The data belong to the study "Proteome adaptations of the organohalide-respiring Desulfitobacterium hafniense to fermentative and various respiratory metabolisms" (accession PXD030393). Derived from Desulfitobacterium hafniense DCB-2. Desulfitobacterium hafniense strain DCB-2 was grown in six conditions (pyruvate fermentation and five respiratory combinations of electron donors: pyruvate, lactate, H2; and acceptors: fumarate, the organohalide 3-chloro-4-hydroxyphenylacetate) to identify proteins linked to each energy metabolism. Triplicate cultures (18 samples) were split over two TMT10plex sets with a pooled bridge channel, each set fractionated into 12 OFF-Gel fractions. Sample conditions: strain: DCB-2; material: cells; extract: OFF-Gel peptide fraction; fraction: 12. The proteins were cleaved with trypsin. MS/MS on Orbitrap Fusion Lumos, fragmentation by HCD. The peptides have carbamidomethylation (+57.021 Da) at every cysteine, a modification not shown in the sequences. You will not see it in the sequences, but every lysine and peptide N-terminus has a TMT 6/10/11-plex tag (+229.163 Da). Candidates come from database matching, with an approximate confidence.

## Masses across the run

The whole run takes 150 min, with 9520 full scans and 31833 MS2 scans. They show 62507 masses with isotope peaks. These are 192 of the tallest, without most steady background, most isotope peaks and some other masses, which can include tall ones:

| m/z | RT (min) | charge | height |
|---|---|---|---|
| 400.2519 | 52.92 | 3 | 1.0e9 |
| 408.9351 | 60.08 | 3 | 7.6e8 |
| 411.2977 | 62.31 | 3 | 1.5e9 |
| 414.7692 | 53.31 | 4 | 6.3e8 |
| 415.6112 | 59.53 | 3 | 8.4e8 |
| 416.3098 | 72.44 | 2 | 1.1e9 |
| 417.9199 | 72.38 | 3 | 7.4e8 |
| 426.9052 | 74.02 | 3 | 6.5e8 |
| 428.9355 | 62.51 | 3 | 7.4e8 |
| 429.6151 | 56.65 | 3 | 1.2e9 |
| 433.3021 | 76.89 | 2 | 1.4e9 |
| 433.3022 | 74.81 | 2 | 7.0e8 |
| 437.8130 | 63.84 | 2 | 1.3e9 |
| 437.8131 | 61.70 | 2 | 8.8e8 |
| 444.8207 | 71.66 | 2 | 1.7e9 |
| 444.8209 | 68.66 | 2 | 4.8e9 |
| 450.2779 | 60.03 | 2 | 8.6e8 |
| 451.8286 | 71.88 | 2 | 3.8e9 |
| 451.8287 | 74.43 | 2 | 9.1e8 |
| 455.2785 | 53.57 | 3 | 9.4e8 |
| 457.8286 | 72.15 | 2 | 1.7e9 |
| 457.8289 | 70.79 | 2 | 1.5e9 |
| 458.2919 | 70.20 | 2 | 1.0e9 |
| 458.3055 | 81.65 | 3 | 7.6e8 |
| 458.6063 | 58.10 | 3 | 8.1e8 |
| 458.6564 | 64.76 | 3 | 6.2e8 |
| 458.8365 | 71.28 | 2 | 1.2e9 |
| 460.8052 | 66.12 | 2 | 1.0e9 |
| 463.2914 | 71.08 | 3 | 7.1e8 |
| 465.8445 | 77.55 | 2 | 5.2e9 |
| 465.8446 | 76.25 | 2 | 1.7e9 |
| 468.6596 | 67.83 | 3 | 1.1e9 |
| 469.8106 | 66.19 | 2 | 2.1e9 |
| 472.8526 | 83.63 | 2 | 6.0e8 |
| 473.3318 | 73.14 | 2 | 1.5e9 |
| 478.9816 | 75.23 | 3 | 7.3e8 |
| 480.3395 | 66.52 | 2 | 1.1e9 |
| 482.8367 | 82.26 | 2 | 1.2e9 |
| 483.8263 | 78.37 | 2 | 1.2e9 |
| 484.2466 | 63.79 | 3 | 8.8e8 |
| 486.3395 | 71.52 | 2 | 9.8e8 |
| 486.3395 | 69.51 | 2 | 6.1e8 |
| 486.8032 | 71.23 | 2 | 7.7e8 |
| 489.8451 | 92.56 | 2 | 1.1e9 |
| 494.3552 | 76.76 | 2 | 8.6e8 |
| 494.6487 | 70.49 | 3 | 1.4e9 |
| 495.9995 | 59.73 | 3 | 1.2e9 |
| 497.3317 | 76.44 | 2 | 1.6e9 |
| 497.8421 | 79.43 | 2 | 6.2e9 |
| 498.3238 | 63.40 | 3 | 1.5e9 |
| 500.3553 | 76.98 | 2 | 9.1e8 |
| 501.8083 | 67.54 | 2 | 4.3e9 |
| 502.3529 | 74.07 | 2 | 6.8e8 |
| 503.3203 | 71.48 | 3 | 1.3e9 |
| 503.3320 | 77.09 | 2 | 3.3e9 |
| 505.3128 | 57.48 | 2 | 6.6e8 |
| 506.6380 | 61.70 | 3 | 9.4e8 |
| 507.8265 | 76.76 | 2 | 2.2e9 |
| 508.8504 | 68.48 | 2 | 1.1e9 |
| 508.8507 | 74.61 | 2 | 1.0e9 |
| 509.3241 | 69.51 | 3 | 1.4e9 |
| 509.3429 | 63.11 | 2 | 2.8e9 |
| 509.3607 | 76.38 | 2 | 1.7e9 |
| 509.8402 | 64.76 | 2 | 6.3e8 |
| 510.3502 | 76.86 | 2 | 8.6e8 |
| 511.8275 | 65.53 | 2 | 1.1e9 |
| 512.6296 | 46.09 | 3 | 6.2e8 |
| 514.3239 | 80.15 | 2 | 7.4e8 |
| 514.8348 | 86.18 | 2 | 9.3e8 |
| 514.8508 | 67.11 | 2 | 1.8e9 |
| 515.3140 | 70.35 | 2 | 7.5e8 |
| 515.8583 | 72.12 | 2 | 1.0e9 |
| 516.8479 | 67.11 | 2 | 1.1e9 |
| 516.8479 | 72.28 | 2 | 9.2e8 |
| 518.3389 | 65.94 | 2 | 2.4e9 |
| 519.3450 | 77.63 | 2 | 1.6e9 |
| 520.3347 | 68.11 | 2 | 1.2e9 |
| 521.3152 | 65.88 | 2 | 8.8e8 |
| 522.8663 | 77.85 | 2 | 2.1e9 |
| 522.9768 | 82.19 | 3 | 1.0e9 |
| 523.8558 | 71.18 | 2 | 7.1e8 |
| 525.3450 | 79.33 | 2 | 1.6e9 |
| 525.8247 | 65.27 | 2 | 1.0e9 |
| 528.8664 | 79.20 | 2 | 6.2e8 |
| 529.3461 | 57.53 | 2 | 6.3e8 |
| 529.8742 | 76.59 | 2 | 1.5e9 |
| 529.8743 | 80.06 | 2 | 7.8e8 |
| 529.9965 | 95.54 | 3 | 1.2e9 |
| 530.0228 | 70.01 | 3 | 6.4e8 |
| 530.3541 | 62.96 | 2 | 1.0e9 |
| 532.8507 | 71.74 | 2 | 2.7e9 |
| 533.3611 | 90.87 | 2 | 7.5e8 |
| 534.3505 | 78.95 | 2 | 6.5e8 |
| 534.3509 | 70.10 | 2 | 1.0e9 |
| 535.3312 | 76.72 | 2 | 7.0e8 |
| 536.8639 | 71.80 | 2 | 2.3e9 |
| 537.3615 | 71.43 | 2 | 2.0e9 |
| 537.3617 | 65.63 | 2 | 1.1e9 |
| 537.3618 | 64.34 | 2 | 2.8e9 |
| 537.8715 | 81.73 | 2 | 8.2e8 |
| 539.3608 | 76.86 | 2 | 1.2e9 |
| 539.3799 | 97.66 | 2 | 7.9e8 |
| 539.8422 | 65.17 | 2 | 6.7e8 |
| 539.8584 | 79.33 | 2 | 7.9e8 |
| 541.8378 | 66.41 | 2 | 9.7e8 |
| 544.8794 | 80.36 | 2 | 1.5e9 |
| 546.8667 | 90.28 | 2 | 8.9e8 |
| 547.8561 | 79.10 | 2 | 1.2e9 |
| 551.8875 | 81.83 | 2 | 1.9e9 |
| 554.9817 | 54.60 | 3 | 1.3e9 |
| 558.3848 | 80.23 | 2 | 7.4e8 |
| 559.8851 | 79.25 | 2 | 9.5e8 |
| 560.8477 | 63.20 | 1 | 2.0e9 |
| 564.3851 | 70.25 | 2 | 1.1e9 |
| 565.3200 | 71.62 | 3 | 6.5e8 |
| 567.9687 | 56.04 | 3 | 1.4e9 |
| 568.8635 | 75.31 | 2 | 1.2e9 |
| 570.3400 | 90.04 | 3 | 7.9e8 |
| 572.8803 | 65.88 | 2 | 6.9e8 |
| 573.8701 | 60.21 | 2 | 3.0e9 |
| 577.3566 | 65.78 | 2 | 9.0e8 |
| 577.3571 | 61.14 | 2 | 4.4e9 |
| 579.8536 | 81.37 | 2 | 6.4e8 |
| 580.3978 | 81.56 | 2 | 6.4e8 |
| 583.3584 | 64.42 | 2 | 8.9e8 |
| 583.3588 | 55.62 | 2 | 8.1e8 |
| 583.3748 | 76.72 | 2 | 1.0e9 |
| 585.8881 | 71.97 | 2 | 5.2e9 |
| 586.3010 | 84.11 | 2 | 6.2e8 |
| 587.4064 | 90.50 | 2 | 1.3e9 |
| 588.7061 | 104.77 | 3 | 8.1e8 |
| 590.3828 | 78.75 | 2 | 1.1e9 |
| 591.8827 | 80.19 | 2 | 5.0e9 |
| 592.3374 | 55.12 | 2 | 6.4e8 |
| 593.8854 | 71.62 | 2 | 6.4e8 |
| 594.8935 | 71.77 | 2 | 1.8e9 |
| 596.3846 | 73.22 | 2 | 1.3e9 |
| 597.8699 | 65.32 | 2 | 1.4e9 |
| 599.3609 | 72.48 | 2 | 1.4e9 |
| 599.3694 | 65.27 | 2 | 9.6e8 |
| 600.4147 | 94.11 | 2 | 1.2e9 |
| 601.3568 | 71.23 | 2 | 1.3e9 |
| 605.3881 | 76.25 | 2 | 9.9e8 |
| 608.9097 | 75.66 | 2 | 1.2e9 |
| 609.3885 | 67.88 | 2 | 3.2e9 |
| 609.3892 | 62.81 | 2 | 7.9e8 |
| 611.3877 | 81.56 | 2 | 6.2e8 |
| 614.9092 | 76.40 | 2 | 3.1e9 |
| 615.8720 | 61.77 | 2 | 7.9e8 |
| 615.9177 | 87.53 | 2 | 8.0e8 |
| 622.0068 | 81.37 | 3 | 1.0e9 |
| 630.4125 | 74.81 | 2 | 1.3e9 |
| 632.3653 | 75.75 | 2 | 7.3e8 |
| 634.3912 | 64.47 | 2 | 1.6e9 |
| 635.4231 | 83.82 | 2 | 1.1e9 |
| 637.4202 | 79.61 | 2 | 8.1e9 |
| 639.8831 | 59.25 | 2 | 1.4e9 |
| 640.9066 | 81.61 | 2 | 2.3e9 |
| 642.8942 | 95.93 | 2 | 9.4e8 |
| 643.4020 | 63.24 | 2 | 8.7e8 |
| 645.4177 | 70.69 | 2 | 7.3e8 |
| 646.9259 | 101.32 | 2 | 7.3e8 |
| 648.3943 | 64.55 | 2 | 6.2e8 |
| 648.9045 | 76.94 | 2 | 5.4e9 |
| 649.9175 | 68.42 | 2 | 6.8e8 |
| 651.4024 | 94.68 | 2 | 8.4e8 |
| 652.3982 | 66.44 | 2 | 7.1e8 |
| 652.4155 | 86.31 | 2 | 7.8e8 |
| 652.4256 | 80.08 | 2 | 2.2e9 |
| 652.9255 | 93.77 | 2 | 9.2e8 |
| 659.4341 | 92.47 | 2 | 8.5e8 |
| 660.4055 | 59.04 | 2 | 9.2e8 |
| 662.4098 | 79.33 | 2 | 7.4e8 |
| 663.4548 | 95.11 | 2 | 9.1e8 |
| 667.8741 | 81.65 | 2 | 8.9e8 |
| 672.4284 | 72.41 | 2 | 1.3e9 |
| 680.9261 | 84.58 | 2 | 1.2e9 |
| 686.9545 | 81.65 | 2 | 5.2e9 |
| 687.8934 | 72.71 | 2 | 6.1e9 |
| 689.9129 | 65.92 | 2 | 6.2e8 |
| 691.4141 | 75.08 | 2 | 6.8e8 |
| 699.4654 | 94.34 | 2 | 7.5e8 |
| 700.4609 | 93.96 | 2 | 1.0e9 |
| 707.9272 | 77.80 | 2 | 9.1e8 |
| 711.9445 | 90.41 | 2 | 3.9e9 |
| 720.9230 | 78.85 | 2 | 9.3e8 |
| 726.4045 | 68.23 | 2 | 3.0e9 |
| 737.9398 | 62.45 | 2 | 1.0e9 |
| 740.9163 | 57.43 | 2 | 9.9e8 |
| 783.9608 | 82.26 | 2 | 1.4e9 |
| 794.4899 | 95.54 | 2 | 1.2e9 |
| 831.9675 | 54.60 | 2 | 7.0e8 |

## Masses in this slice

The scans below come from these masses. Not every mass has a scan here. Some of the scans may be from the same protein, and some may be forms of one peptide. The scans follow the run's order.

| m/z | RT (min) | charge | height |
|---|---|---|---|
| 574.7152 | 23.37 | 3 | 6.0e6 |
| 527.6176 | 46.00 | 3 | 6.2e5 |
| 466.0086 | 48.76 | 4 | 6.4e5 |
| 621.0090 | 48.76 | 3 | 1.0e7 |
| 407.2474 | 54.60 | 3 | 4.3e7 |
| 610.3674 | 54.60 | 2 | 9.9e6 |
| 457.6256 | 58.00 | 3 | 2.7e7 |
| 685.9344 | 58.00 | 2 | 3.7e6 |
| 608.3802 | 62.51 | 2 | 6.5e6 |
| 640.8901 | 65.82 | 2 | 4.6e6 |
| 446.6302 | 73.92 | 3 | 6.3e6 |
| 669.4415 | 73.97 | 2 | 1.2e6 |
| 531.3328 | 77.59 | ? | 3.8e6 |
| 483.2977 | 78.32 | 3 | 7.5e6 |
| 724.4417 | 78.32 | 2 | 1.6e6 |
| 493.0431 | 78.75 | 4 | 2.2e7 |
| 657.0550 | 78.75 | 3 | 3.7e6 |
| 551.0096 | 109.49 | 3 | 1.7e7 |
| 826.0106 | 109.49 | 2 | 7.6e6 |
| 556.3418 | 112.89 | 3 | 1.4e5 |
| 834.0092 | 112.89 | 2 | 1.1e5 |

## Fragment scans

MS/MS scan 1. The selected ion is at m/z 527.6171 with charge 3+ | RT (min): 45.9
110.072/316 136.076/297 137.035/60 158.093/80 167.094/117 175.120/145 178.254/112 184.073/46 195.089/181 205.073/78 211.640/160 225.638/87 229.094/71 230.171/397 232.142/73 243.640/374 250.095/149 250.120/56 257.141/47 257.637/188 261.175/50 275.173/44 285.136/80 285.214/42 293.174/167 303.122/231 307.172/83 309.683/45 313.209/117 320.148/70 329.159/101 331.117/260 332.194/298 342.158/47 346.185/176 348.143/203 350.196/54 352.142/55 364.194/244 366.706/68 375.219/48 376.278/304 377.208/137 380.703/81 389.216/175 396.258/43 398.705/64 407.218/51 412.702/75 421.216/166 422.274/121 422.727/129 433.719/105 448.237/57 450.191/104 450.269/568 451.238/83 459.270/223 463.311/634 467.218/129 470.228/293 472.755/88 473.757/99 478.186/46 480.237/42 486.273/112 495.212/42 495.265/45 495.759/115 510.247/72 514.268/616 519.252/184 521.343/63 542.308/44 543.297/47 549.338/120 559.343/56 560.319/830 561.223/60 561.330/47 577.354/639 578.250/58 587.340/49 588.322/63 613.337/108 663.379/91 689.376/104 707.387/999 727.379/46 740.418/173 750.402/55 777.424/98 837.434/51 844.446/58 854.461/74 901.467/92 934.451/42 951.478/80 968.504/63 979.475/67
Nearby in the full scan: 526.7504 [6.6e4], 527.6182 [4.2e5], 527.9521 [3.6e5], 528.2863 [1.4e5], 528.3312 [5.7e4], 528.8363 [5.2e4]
Sequences that fit:
1. M[Oxidation]HVNNYNSK (confidence 0.99)
Fragment annotation: 376.278 [y1]; 463.311 [y2]; 577.354 [y3]; 740.418 [y4]; 854.461 [y5]; 968.504 [y6]; 377.208 [b1]; 514.268 [b2]; 257.637 [b2^2]; 613.337 [b3]; 307.172 [b3^2]; 727.379 [b4]; 364.194 [b4^2]; 421.216 [b5^2]; 559.343 [y3-18]; 837.434 [y5-17]; 951.478 [y6-17]; 450.269 [b2-64]; 549.338 [b3-64]; 663.379 [b4-64]; 777.424 [b5-64]; 412.702 [b5-17^2]; 486.273 [a2]; 110.072 [imm. H]; 136.076 [imm. Y]; 230.171 [tag ion]

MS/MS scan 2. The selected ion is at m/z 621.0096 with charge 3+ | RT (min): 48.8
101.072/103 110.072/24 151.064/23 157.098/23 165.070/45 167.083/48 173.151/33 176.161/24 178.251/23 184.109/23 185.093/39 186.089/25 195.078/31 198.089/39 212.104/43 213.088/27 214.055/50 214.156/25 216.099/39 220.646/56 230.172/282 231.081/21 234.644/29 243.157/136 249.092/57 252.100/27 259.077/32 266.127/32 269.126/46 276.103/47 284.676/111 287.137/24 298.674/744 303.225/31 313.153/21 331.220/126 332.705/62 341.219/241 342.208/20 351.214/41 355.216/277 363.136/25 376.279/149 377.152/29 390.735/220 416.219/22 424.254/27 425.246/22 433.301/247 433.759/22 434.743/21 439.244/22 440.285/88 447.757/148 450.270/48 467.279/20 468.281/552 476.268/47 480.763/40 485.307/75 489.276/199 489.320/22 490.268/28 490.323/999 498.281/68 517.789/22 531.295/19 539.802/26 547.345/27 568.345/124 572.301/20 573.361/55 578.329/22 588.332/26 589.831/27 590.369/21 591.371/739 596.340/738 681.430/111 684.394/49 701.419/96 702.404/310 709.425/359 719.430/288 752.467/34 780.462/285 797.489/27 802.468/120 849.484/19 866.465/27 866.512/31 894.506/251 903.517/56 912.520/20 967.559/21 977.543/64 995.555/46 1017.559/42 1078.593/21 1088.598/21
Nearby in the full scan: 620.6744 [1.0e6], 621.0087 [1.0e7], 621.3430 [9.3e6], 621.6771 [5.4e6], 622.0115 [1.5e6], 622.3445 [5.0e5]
Sequences that fit:
1. THQIANTM[Oxidation]QTGGK (confidence 0.99)
Fragment annotation: 376.279 [y1]; 433.301 [y2]; 490.323 [y3]; 591.371 [y4]; 719.430 [y5]; 866.465 [y6]; 331.220 [b1]; 468.281 [b2]; 234.644 [b2^2]; 596.340 [b3]; 298.674 [b3^2]; 709.425 [b4]; 355.216 [b4^2]; 780.462 [b5]; 390.735 [b5^2]; 894.506 [b6]; 447.757 [b6^2]; 995.555 [b7]; 498.281 [b7^2]; 573.361 [y4-18]; 701.419 [y5-18]; 702.404 [y5-17]; 351.214 [y5-18^2]; 802.468 [y6-64]; 903.517 [y7-64]; 1017.559 [y8-64]; 1088.598 [y9-64]; 450.270 [b2-18]; 578.329 [b3-18]; 439.244 [b6-17^2]; 977.543 [b7-18]; 489.276 [b7-18^2]; 1078.593 [b8-64]; 303.225 [a1]; 440.285 [a2]; 568.345 [a3]; 681.430 [a4]; 752.467 [a5]; 866.512 [a6]; 967.559 [a7]; 186.089 [internal AN]; 198.089 [internal NT-18]; 216.099 [internal NT]; 231.081 [internal TM[Oxidation]-18]; 249.092 [internal TM[Oxidation]]; 266.127 [internal HQ]; 269.126 [internal ANT-18]; 276.103 [internal M[Oxidation]Q]; 287.137 [internal ANT]; 363.136 [internal NTM[Oxidation]]; 377.152 [internal TM[Oxidation]Q]; 101.072 [imm. Q]; 110.072 [imm. H]; 230.172 [tag ion]

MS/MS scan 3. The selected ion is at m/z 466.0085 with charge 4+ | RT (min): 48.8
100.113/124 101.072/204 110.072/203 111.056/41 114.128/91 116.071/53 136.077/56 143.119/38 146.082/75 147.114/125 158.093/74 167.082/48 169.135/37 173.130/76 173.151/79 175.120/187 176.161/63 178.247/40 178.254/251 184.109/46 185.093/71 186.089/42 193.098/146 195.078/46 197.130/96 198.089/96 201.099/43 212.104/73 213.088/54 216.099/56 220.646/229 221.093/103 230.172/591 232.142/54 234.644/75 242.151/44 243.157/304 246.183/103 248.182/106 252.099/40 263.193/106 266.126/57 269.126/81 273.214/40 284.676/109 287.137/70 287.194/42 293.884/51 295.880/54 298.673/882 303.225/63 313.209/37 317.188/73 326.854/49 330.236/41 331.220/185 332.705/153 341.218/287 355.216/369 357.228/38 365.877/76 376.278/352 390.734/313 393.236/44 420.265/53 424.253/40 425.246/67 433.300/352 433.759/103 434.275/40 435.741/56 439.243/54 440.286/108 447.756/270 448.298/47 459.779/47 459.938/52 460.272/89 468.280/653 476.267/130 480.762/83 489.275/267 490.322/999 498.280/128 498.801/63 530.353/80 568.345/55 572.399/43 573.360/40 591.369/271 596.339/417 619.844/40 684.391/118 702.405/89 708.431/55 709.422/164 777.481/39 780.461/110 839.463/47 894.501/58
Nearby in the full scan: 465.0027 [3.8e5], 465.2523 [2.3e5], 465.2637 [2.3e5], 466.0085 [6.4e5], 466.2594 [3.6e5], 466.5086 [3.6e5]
The same neutral mass as scan 2, at another charge and at about the same time. Recurring here: that scan's b5^2, b6, b6^2, b7^2, y1, y2, y3 and y4.
Sequences that fit:
1. THQIANTM[Oxidation]QTGGK (confidence 0.99)
Fragment annotation: 376.278 [y1]; 433.300 [y2]; 490.322 [y3]; 591.369 [y4]; 331.220 [b1]; 468.280 [b2]; 234.644 [b2^2]; 596.339 [b3]; 298.673 [b3^2]; 709.422 [b4]; 355.216 [b4^2]; 780.461 [b5]; 390.734 [b5^2]; 894.501 [b6]; 447.756 [b6^2]; 498.280 [b7^2]; 573.360 [y4-18]; 702.405 [y5-17]; 439.243 [b6-17^2]; 489.275 [b7-18^2]; 303.225 [a1]; 440.286 [a2]; 568.345 [a3]; 158.093 [internal AN-28]; 186.089 [internal AN]; 198.089 [internal NT-18]; 216.099 [internal NT]; 242.151 [internal QI]; 266.126 [internal HQ]; 269.126 [internal ANT-18]; 287.137 [internal ANT]; 101.072 [imm. Q]; 110.072 [imm. H]; 230.172 [tag ion]

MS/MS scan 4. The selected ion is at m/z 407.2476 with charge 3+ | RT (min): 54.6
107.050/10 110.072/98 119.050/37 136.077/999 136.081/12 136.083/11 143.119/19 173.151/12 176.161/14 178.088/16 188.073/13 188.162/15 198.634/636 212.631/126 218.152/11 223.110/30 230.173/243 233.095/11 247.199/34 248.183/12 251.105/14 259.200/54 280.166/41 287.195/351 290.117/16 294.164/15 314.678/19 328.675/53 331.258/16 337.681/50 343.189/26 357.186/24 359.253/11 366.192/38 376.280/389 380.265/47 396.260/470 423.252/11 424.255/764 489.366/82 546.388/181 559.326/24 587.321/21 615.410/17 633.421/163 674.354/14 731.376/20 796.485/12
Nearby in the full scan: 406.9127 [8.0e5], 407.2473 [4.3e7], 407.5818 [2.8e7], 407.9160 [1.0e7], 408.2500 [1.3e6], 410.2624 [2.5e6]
Sequences that fit:
1. GHYSGLK (confidence 0.99)
Fragment annotation: 376.280 [y1]; 489.366 [y2]; 546.388 [y3]; 633.421 [y4]; 796.485 [y5]; 287.195 [b1]; 424.255 [b2]; 212.631 [b2^2]; 587.321 [b3]; 294.164 [b3^2]; 674.354 [b4]; 337.681 [b4^2]; 731.376 [b5]; 366.192 [b5^2]; 359.253 [y1-17]; 615.410 [y4-18]; 328.675 [b4-18^2]; 357.186 [b5-18^2]; 259.200 [a1]; 396.260 [a2]; 559.326 [a3]; 223.110 [internal YS-28]; 233.095 [internal YS-18]; 251.105 [internal YS]; 110.072 [imm. H]; 136.077 [imm. Y]; 230.173 [tag ion]

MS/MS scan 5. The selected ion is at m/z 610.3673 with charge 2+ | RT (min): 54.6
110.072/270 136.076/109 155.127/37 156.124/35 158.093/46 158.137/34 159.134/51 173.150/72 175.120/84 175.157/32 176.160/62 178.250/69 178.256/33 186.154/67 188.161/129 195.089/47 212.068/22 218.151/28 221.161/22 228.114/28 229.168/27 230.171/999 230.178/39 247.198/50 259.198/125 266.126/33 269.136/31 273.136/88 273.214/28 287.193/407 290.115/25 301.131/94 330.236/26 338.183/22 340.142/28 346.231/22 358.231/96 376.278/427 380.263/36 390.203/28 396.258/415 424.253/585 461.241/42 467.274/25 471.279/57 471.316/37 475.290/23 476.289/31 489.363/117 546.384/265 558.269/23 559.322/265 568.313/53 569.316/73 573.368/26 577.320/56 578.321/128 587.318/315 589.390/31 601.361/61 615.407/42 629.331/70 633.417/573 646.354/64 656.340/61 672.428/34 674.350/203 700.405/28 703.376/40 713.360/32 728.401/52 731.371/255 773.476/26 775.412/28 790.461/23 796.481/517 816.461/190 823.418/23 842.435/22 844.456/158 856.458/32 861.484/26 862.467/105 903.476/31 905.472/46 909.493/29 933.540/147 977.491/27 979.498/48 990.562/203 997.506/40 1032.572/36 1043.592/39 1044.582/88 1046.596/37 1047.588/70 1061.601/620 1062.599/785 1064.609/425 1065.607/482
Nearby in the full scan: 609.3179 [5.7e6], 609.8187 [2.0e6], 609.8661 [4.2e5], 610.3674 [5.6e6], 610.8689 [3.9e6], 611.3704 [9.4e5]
Same neutral mass as scan 4, in a different charge state and at about the same time. Shared peaks include that scan's b3, b4, b5, y1, y2, y3, y4 and y5.
Sequences that fit:
1. GHYSGLK (confidence 0.99)
Fragment annotation: 376.278 [y1]; 489.363 [y2]; 546.384 [y3]; 633.417 [y4]; 796.481 [y5]; 933.540 [y6]; 467.274 [y6^2]; 287.193 [b1]; 424.253 [b2]; 587.318 [b3]; 674.350 [b4]; 731.371 [b5]; 844.456 [b6]; 615.407 [y4-18]; 656.340 [b4-18]; 713.360 [b5-18]; 259.198 [a1]; 396.258 [a2]; 559.322 [a3]; 646.354 [a4]; 703.376 [a5]; 816.461 [a6]; 601.361 [parent-18^2]; 273.136 [internal HY-28]; 301.131 [internal HY]; 110.072 [imm. H]; 136.076 [imm. Y]; 230.171 [tag ion]

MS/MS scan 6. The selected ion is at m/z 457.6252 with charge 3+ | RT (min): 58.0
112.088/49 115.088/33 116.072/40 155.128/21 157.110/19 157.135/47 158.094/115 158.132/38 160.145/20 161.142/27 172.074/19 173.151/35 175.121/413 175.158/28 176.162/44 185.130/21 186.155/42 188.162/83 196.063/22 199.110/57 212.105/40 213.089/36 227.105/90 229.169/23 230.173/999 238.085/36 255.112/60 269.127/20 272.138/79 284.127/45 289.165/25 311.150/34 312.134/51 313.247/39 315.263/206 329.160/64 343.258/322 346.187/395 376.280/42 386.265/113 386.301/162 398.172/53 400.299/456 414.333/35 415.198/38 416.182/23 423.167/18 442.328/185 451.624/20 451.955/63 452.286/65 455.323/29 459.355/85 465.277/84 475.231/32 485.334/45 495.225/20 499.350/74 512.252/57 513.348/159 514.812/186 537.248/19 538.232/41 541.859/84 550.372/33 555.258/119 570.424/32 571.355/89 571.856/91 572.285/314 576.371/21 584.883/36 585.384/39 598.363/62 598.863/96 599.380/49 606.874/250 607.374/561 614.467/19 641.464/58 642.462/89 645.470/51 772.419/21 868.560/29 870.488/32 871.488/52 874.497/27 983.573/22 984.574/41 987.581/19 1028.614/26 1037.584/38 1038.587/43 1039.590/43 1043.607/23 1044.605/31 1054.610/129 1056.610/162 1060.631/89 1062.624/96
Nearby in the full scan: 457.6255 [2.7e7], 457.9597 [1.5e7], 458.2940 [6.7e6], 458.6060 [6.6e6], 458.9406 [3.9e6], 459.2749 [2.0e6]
Sequences that fit:
1. IVKPEGNR (confidence 0.99)
Fragment annotation: 175.121 [y1]; 289.165 [y2]; 346.187 [y3]; 475.231 [y4]; 572.285 [y5]; 465.277 [y6^2]; 1028.614 [y7]; 514.812 [y7^2]; 343.258 [b1]; 442.328 [b2]; 400.299 [b3^2]; 513.348 [b5^2]; 541.859 [b6^2]; 157.110 [y1-18]; 158.094 [y1-17]; 272.138 [y2-17]; 329.160 [y3-17]; 555.258 [y5-17]; 315.263 [a1]; 414.333 [a2]; 451.624 [parent-18^3]; 451.955 [parent-17^3]; 284.127 [internal PEG]; 398.172 [internal PEGN]; 112.088 [imm. R-17]; 230.173 [tag ion]; 452.286 [parent-17^3 iso1]

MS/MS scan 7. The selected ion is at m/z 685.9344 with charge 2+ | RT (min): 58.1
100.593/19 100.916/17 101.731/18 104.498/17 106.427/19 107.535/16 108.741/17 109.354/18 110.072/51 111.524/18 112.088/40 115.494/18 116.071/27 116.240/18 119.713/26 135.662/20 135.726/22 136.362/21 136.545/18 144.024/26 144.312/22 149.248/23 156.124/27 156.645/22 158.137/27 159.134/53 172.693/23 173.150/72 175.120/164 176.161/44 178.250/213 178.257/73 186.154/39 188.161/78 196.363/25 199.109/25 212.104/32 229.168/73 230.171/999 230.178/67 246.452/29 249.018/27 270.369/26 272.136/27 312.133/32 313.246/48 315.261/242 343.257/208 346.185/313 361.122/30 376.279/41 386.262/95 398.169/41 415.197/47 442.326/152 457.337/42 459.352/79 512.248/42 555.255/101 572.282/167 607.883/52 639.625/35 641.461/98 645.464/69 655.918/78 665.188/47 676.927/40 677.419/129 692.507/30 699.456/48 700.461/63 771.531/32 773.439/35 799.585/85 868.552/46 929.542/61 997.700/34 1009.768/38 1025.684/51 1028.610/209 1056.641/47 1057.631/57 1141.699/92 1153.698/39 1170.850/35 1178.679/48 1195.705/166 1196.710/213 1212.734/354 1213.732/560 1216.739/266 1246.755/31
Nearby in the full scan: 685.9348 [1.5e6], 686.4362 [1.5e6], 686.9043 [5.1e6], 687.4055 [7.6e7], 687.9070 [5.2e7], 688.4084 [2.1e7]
The same neutral mass as scan 6, at another charge and at about the same time. Recurring here: scan 6's b1, b2, y1, y3, y5 and y7.
Sequences that fit:
1. IVKPEGNR (confidence 0.95)
Fragment annotation: 175.120 [y1]; 346.185 [y3]; 572.282 [y5]; 929.542 [y6]; 1028.610 [y7]; 343.257 [b1]; 442.326 [b2]; 799.585 [b3]; 1025.684 [b5]; 272.136 [y2-17]; 555.255 [y5-17]; 315.261 [a1]; 676.927 [parent-18^2]; 677.419 [parent-17^2]; 398.169 [internal PEGN]; 112.088 [imm. R-17]; 230.171 [tag ion]

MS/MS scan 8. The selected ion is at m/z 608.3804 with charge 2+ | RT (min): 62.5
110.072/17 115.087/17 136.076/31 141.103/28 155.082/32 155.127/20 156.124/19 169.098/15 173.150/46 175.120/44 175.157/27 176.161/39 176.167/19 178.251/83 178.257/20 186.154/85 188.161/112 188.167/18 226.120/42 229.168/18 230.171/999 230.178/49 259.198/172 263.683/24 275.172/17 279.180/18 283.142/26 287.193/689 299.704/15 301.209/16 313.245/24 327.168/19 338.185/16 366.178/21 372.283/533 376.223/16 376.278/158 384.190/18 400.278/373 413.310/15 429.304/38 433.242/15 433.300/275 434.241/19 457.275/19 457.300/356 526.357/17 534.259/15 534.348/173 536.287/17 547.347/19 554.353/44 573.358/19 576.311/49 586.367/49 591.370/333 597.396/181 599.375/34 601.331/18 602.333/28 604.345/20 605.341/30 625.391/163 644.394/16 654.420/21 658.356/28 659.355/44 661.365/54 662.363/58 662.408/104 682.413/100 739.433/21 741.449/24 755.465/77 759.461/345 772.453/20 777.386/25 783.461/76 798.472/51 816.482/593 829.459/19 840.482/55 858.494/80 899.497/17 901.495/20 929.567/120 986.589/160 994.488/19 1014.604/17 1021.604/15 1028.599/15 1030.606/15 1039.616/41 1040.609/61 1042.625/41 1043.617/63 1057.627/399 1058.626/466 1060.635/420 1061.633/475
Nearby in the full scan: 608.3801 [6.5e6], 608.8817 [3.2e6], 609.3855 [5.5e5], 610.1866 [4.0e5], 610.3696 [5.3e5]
Sequences that fit:
1. GIGPAGTGK (confidence 0.99)
Fragment annotation: 376.278 [y1]; 433.300 [y2]; 534.348 [y3]; 591.370 [y4]; 662.408 [y5]; 759.461 [y6]; 816.482 [y7]; 929.567 [y8]; 287.193 [b1]; 400.278 [b2]; 457.300 [b3]; 554.353 [b4]; 625.391 [b5]; 682.413 [b6]; 783.461 [b7]; 840.482 [b8]; 573.358 [y4-18]; 644.394 [y5-18]; 741.449 [y6-18]; 798.472 [y7-18]; 259.198 [a1]; 372.283 [a2]; 429.304 [a3]; 526.357 [a4]; 597.396 [a5]; 654.420 [a6]; 755.465 [a7]; 599.375 [parent-18^2]; 141.103 [internal PA-28]; 155.082 [internal GP]; 169.098 [internal PA]; 226.120 [internal GPA]; 283.142 [internal GPAG]; 327.168 [internal PAGT]; 384.190 [internal PAGTG]; 230.171 [tag ion]

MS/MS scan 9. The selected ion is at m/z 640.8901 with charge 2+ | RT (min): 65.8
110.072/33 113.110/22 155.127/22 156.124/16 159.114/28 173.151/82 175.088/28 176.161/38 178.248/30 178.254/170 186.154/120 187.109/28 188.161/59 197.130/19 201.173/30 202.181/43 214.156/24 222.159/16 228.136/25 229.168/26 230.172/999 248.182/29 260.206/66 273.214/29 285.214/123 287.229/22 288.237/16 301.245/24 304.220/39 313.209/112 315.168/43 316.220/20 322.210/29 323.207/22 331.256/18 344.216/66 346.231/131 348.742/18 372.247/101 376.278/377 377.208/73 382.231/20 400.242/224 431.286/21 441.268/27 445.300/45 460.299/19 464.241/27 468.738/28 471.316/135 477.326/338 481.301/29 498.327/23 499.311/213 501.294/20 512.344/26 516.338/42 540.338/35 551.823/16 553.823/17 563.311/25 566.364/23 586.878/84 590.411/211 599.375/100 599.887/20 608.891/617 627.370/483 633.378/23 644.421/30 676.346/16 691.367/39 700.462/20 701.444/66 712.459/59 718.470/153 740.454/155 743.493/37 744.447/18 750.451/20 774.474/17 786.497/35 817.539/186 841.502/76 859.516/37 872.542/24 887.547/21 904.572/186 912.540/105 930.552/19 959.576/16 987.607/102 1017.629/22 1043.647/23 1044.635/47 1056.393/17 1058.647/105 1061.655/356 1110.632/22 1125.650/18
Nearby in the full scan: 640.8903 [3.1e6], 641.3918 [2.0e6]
Sequences that fit:
1. M[Oxidation]SVQITK (confidence 0.99)
Fragment annotation: 376.278 [y1]; 477.326 [y2]; 590.411 [y3]; 718.470 [y4]; 817.539 [y5]; 904.572 [y6]; 377.208 [b1]; 464.241 [b2]; 563.311 [b3]; 691.367 [b4]; 460.299 [y2-17]; 700.462 [y4-18]; 701.444 [y4-17]; 887.547 [y6-17]; 400.242 [b2-64]; 499.311 [b3-64]; 627.370 [b4-64]; 740.454 [b5-64]; 841.502 [b6-64]; 608.891 [parent-64^2]; 315.168 [internal SVQ]; 230.172 [tag ion]

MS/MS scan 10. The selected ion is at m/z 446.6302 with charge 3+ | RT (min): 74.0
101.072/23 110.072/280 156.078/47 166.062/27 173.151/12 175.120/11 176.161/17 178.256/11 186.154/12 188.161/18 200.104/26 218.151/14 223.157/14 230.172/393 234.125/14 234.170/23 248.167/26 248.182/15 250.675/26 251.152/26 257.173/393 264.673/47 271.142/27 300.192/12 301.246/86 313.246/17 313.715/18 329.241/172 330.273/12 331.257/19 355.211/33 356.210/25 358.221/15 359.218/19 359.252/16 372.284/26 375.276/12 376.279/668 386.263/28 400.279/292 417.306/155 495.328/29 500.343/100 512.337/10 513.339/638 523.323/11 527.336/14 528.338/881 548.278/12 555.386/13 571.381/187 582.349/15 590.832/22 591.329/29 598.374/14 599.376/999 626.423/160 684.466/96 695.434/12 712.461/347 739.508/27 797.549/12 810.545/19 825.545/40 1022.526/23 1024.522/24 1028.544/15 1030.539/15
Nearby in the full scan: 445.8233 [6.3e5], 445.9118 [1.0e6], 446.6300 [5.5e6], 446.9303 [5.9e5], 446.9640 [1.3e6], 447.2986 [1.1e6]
Sequences that fit:
1. VAQALIHK (confidence 0.99)
Fragment annotation: 376.279 [y1]; 513.339 [y2]; 257.173 [y2^2]; 626.423 [y3]; 313.715 [y3^2]; 739.508 [y4]; 810.545 [y5]; 329.241 [b1]; 400.279 [b2]; 528.338 [b3]; 599.376 [b4]; 712.461 [b5]; 825.545 [b6]; 359.252 [y1-17]; 495.328 [y2-18]; 582.349 [b4-17]; 695.434 [b5-17]; 301.246 [a1]; 372.284 [a2]; 500.343 [a3]; 571.381 [a4]; 684.466 [a5]; 797.549 [a6]; 200.104 [internal AQ]; 223.157 [internal IH-28]; 251.152 [internal IH]; 271.142 [internal AQA]; 101.072 [imm. Q]; 110.072 [imm. H]; 230.172 [tag ion]

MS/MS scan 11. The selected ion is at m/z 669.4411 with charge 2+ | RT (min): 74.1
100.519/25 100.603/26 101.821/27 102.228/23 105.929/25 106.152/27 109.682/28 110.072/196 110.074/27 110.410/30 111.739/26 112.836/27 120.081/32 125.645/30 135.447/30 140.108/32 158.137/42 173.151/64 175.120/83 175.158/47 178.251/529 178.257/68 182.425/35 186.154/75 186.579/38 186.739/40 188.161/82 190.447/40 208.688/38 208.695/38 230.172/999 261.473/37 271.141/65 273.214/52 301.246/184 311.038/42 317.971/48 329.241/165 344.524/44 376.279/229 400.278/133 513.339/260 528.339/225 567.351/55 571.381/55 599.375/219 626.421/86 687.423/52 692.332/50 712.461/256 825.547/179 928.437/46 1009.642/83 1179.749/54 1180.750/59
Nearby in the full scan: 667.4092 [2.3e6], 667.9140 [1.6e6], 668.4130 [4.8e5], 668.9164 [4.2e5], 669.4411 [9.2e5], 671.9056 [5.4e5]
Same neutral mass as scan 10, in a different charge state and at about the same time. Shared peaks include scan 10's b2, b3, b4, b5, b6, y1, y2 and y3.
Sequences that fit:
1. VAQALIHK (confidence 0.99)
Fragment annotation: 376.279 [y1]; 513.339 [y2]; 626.421 [y3]; 1009.642 [y7]; 329.241 [b1]; 400.278 [b2]; 528.339 [b3]; 599.375 [b4]; 712.461 [b5]; 825.547 [b6]; 301.246 [a1]; 571.381 [a4]; 271.141 [internal AQA]; 110.072 [imm. H]; 230.172 [tag ion]

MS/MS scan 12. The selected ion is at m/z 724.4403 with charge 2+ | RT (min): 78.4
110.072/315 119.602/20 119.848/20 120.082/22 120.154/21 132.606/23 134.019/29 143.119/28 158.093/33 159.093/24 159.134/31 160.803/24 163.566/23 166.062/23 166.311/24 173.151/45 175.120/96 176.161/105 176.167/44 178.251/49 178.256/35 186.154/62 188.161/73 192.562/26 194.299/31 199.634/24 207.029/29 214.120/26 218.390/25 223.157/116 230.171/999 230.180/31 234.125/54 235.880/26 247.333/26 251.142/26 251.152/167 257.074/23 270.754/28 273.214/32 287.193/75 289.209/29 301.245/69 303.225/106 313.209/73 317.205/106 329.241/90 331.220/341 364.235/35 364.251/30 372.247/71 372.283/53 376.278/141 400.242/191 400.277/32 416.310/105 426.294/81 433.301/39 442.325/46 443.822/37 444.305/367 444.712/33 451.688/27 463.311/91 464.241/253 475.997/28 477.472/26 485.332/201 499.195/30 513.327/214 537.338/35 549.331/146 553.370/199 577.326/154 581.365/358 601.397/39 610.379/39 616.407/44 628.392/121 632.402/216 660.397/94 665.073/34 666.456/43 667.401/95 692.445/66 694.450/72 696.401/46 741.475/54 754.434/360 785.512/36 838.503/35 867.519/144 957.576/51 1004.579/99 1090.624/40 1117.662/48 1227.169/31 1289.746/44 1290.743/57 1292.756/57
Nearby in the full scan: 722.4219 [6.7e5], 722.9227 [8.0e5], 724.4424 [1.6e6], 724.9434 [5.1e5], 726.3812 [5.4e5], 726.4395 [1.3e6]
Sequences that fit:
1. TLHISGFSK (confidence 0.99)
Fragment annotation: 376.278 [y1]; 463.311 [y2]; 610.379 [y3]; 667.401 [y4]; 754.434 [y5]; 867.519 [y6]; 1004.579 [y7]; 1117.662 [y8]; 331.220 [b1]; 444.305 [b2]; 581.365 [b3]; 694.450 [b4]; 838.503 [b6]; 426.294 [b2-18]; 303.225 [a1]; 416.310 [a2]; 553.370 [a3]; 666.456 [a4]; 364.235 [internal LHI]; 110.072 [imm. H]; 120.082 [imm. F]; 230.171 [tag ion]

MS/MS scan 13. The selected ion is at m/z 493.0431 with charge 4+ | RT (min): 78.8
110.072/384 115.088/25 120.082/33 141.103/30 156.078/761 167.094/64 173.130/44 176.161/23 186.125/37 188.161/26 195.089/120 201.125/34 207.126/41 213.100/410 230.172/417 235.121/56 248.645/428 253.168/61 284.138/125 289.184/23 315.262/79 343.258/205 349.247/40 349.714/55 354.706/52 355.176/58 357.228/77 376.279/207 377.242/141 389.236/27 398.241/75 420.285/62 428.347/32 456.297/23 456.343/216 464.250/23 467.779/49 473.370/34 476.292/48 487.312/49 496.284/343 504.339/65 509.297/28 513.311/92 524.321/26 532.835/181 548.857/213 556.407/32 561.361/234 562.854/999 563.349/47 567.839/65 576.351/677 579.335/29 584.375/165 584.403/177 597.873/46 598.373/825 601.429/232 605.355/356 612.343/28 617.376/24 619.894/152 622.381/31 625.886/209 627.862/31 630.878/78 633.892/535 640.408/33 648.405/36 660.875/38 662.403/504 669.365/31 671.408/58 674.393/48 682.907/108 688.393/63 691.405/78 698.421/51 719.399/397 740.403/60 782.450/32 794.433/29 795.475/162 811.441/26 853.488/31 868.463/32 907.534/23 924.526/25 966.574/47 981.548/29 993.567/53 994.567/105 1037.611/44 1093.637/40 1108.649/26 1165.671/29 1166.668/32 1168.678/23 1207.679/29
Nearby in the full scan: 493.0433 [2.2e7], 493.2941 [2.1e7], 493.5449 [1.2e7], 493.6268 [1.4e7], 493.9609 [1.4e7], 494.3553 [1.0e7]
Sequences that fit:
1. FDINVSLRPHGQK (confidence 0.99)
Fragment annotation: 376.279 [y1]; 504.339 [y2]; 561.361 [y3]; 698.421 [y4]; 349.714 [y4^2]; 795.475 [y5]; 398.241 [y5^2]; 476.292 [y6^2]; 532.835 [y7^2]; 576.351 [y8^2]; 625.886 [y9^2]; 682.907 [y10^2]; 377.242 [b1]; 605.355 [b3]; 719.399 [b4]; 487.312 [y2-17]; 467.779 [y6-17^2]; 524.321 [y7-17^2]; 567.839 [y8-17^2]; 617.376 [y9-17^2]; 674.393 [y10-17^2]; 579.335 [b8-17^2]; 627.862 [b9-17^2]; 349.247 [a1]; 691.405 [a4]; 357.228 [internal SLR]; 456.297 [internal VSLR]; 110.072 [imm. H]; 120.082 [imm. F]; 230.172 [tag ion]

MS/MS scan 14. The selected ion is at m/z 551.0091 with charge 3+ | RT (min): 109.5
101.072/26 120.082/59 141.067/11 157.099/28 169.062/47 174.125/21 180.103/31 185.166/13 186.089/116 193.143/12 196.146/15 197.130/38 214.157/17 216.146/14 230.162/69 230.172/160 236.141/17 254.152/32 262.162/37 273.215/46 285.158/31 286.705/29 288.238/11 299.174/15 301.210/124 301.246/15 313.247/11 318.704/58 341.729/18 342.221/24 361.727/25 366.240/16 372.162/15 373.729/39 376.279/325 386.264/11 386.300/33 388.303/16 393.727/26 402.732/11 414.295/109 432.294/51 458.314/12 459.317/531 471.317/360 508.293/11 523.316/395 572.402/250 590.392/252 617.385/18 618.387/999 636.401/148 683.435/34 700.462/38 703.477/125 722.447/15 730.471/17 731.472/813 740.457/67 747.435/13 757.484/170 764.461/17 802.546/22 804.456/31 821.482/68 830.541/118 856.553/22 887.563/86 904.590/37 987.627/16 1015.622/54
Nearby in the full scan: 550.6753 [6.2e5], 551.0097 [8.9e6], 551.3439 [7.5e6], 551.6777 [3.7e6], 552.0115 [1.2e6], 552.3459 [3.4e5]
Sequences that fit:
1. AIGFLVGQIM[Oxidation]K (confidence 0.99)
Fragment annotation: 376.279 [y1]; 523.316 [y2]; 262.162 [y2^2]; 636.401 [y3]; 318.704 [y3^2]; 764.461 [y4]; 821.482 [y5]; 301.210 [b1]; 414.295 [b2]; 471.317 [b3]; 618.387 [b4]; 731.472 [b5]; 830.541 [b6]; 887.563 [b7]; 1015.622 [b8]; 459.317 [y2-64]; 230.162 [y2-64^2]; 572.402 [y3-64]; 286.705 [y3-64^2]; 700.462 [y4-64]; 747.435 [y4-17]; 757.484 [y5-64]; 804.456 [y5-17]; 402.732 [y5-17^2]; 856.553 [y6-64]; 273.215 [a1]; 386.300 [a2]; 590.392 [a4]; 703.477 [a5]; 802.546 [a6]; 987.627 [a8]; 157.099 [internal VG]; 186.089 [internal GQ]; 285.158 [internal VGQ]; 299.174 [internal GQI]; 101.072 [imm. Q]; 120.082 [imm. F]; 230.172 [tag ion]

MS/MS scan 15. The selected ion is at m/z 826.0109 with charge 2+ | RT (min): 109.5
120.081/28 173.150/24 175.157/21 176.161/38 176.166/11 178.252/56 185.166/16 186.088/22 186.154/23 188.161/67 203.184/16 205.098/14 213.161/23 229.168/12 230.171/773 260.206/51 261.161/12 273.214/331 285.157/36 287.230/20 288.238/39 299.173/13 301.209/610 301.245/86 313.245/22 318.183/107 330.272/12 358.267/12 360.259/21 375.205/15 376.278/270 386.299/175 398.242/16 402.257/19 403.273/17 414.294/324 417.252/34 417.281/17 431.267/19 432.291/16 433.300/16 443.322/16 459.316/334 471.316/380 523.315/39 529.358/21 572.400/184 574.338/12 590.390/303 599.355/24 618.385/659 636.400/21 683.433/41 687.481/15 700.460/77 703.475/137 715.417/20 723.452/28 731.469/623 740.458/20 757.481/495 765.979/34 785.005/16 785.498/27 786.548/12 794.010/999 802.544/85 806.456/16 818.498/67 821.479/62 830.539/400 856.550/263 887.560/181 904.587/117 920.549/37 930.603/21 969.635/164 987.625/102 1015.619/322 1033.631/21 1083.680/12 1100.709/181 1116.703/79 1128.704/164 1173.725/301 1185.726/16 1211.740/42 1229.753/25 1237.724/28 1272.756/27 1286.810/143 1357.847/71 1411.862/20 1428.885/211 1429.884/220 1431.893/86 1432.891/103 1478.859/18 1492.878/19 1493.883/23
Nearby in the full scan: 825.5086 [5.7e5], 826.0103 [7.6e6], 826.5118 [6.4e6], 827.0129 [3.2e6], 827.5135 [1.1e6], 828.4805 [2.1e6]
Same neutral mass as scan 14, in a different charge state and at about the same time. Shared peaks include scan 14's b5, b6, b7, b8, y1, y2, y3 and y5.
Sequences that fit:
1. AIGFLVGQIM[Oxidation]K (confidence 0.99)
Fragment annotation: 376.278 [y1]; 523.315 [y2]; 636.400 [y3]; 821.479 [y5]; 920.549 [y6]; 1033.631 [y7]; 1237.724 [y9]; 301.209 [b1]; 414.294 [b2]; 471.316 [b3]; 618.385 [b4]; 731.469 [b5]; 830.539 [b6]; 887.560 [b7]; 1015.619 [b8]; 1128.704 [b9]; 358.267 [y1-18]; 459.316 [y2-64]; 572.400 [y3-64]; 700.460 [y4-64]; 757.481 [y5-64]; 856.550 [y6-64]; 969.635 [y7-64]; 1116.703 [y8-64]; 1173.725 [y9-64]; 1286.810 [y10-64]; 1211.740 [b10-64]; 273.214 [a1]; 386.299 [a2]; 443.322 [a3]; 590.390 [a4]; 703.475 [a5]; 802.544 [a6]; 987.625 [a8]; 1100.709 [a9]; 794.010 [parent-64^2]; 185.166 [internal LV-28]; 186.088 [internal GQ]; 205.098 [internal GF]; 213.161 [internal LV]; 261.161 [internal FL]; 285.157 [internal VGQ]; 299.173 [internal GQI]; 318.183 [internal IGF]; 398.242 [internal LVGQ]; 417.252 [internal GFLV]; 431.267 [internal IGFL]; 120.081 [imm. F]; 230.171 [tag ion]

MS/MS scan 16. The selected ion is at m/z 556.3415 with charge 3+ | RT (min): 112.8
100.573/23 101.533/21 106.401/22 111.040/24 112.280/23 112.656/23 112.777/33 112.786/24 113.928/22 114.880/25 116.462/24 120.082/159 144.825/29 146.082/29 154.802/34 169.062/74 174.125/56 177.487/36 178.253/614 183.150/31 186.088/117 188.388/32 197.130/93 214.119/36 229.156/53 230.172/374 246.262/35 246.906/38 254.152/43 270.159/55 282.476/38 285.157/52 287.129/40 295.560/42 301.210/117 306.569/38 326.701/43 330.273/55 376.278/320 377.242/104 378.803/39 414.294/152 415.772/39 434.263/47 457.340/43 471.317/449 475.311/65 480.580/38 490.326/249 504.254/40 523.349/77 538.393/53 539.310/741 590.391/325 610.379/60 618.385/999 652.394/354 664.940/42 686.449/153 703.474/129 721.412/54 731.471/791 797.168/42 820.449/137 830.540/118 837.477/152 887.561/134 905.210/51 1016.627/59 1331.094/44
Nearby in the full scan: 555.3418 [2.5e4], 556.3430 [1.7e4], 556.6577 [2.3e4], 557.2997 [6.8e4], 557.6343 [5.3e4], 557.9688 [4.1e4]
Relative to scan 15, this peptide measures about 16.00 Da heavier. Shared peaks include that scan's b1, b2, b3, b4, b5, b6, b7 and y1. Shifted by that mass: that scan's y2 to 539.310, y3 to 652.394, y5 to 837.477.
Sequences that fit:
1. AIGFLVGQIM[Dioxidation]K (confidence 0.90)
Fragment annotation: 376.278 [y1]; 539.310 [y2]; 270.159 [y2^2]; 652.394 [y3]; 326.701 [y3^2]; 837.477 [y5]; 301.210 [b1]; 414.294 [b2]; 471.317 [b3]; 618.385 [b4]; 731.471 [b5]; 830.540 [b6]; 887.561 [b7]; 820.449 [y5-17]; 590.391 [a4]; 703.474 [a5]; 186.088 [internal GQ]; 285.157 [internal VGQ]; 120.082 [imm. F]; 230.172 [tag ion]

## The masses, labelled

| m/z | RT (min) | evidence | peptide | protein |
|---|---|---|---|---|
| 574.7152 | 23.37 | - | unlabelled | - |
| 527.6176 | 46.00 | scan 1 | M[Oxidation]HVNNYNSK | Hydrogenase expression/formation protein HypD (B8FQW4) |
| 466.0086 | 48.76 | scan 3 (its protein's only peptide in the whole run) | THQIANTM[Oxidation]QTGGK | Twitching motility protein (B8FQ84) (rests on one peptide) |
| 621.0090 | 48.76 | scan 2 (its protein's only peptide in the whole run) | THQIANTM[Oxidation]QTGGK | Twitching motility protein (B8FQ84) (rests on one peptide) |
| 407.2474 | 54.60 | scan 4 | GHYSGLK | PhoH-like protein (B8FUL5) |
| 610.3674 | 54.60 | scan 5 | GHYSGLK | PhoH-like protein (B8FUL5) |
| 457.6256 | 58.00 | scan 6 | IVKPEGNR | Hydrogenase expression/formation protein HypD (B8FQW4) |
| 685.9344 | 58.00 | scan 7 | IVKPEGNR | Hydrogenase expression/formation protein HypD (B8FQW4) |
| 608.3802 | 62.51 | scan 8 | GIGPAGTGK | PhoH-like protein (B8FUL5) |
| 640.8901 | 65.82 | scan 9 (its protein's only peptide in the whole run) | M[Oxidation]SVQITK | HTH-type transcriptional regulatory protein TyrR (B8G1Q9) (rests on one peptide) |
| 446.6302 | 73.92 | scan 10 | VAQALIHK | Hydrogenase expression/formation protein HypD (B8FQW4) |
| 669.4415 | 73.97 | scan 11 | VAQALIHK | Hydrogenase expression/formation protein HypD (B8FQW4) |
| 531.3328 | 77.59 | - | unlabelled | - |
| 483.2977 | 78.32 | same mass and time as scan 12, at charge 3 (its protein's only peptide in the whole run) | TLHISGFSK | Aminotransferase (B8FTJ7) (rests on one peptide) |
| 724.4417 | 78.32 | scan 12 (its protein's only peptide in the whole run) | TLHISGFSK | Aminotransferase (B8FTJ7) (rests on one peptide) |
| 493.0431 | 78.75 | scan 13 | FDINVSLRPHGQK | gatB |
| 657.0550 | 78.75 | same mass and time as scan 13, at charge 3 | FDINVSLRPHGQK | gatB |
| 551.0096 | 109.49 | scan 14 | AIGFLVGQIM[Oxidation]K | gatB |
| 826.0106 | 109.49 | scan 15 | AIGFLVGQIM[Oxidation]K | gatB |
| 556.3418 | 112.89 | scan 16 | AIGFLVGQIM[Dioxidation]K | gatB |
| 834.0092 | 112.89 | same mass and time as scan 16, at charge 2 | AIGFLVGQIM[Dioxidation]K | gatB |

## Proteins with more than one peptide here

- Scans 1, 6, 7, 10 and 11: 3 peptides of Hydrogenase expression/formation protein HypD (Dhaf_3634, B8FQW4). These scans cover residues 1-9 and 253-268 of its 367 residues.
- Scans 4, 5 and 8: 2 peptides of PhoH-like protein (Dhaf_4280, B8FUL5). These scans cover residues 132-140 and 271-277 of its 323 residues.
- Scans 13, 14, 15 and 16: 2 peptides of Aspartyl/glutamyl-tRNA(Asn/Gln) amidotransferase subunit B (gatB, B8FP47). These scans cover residues 201-213 and 452-462 of its 484 residues.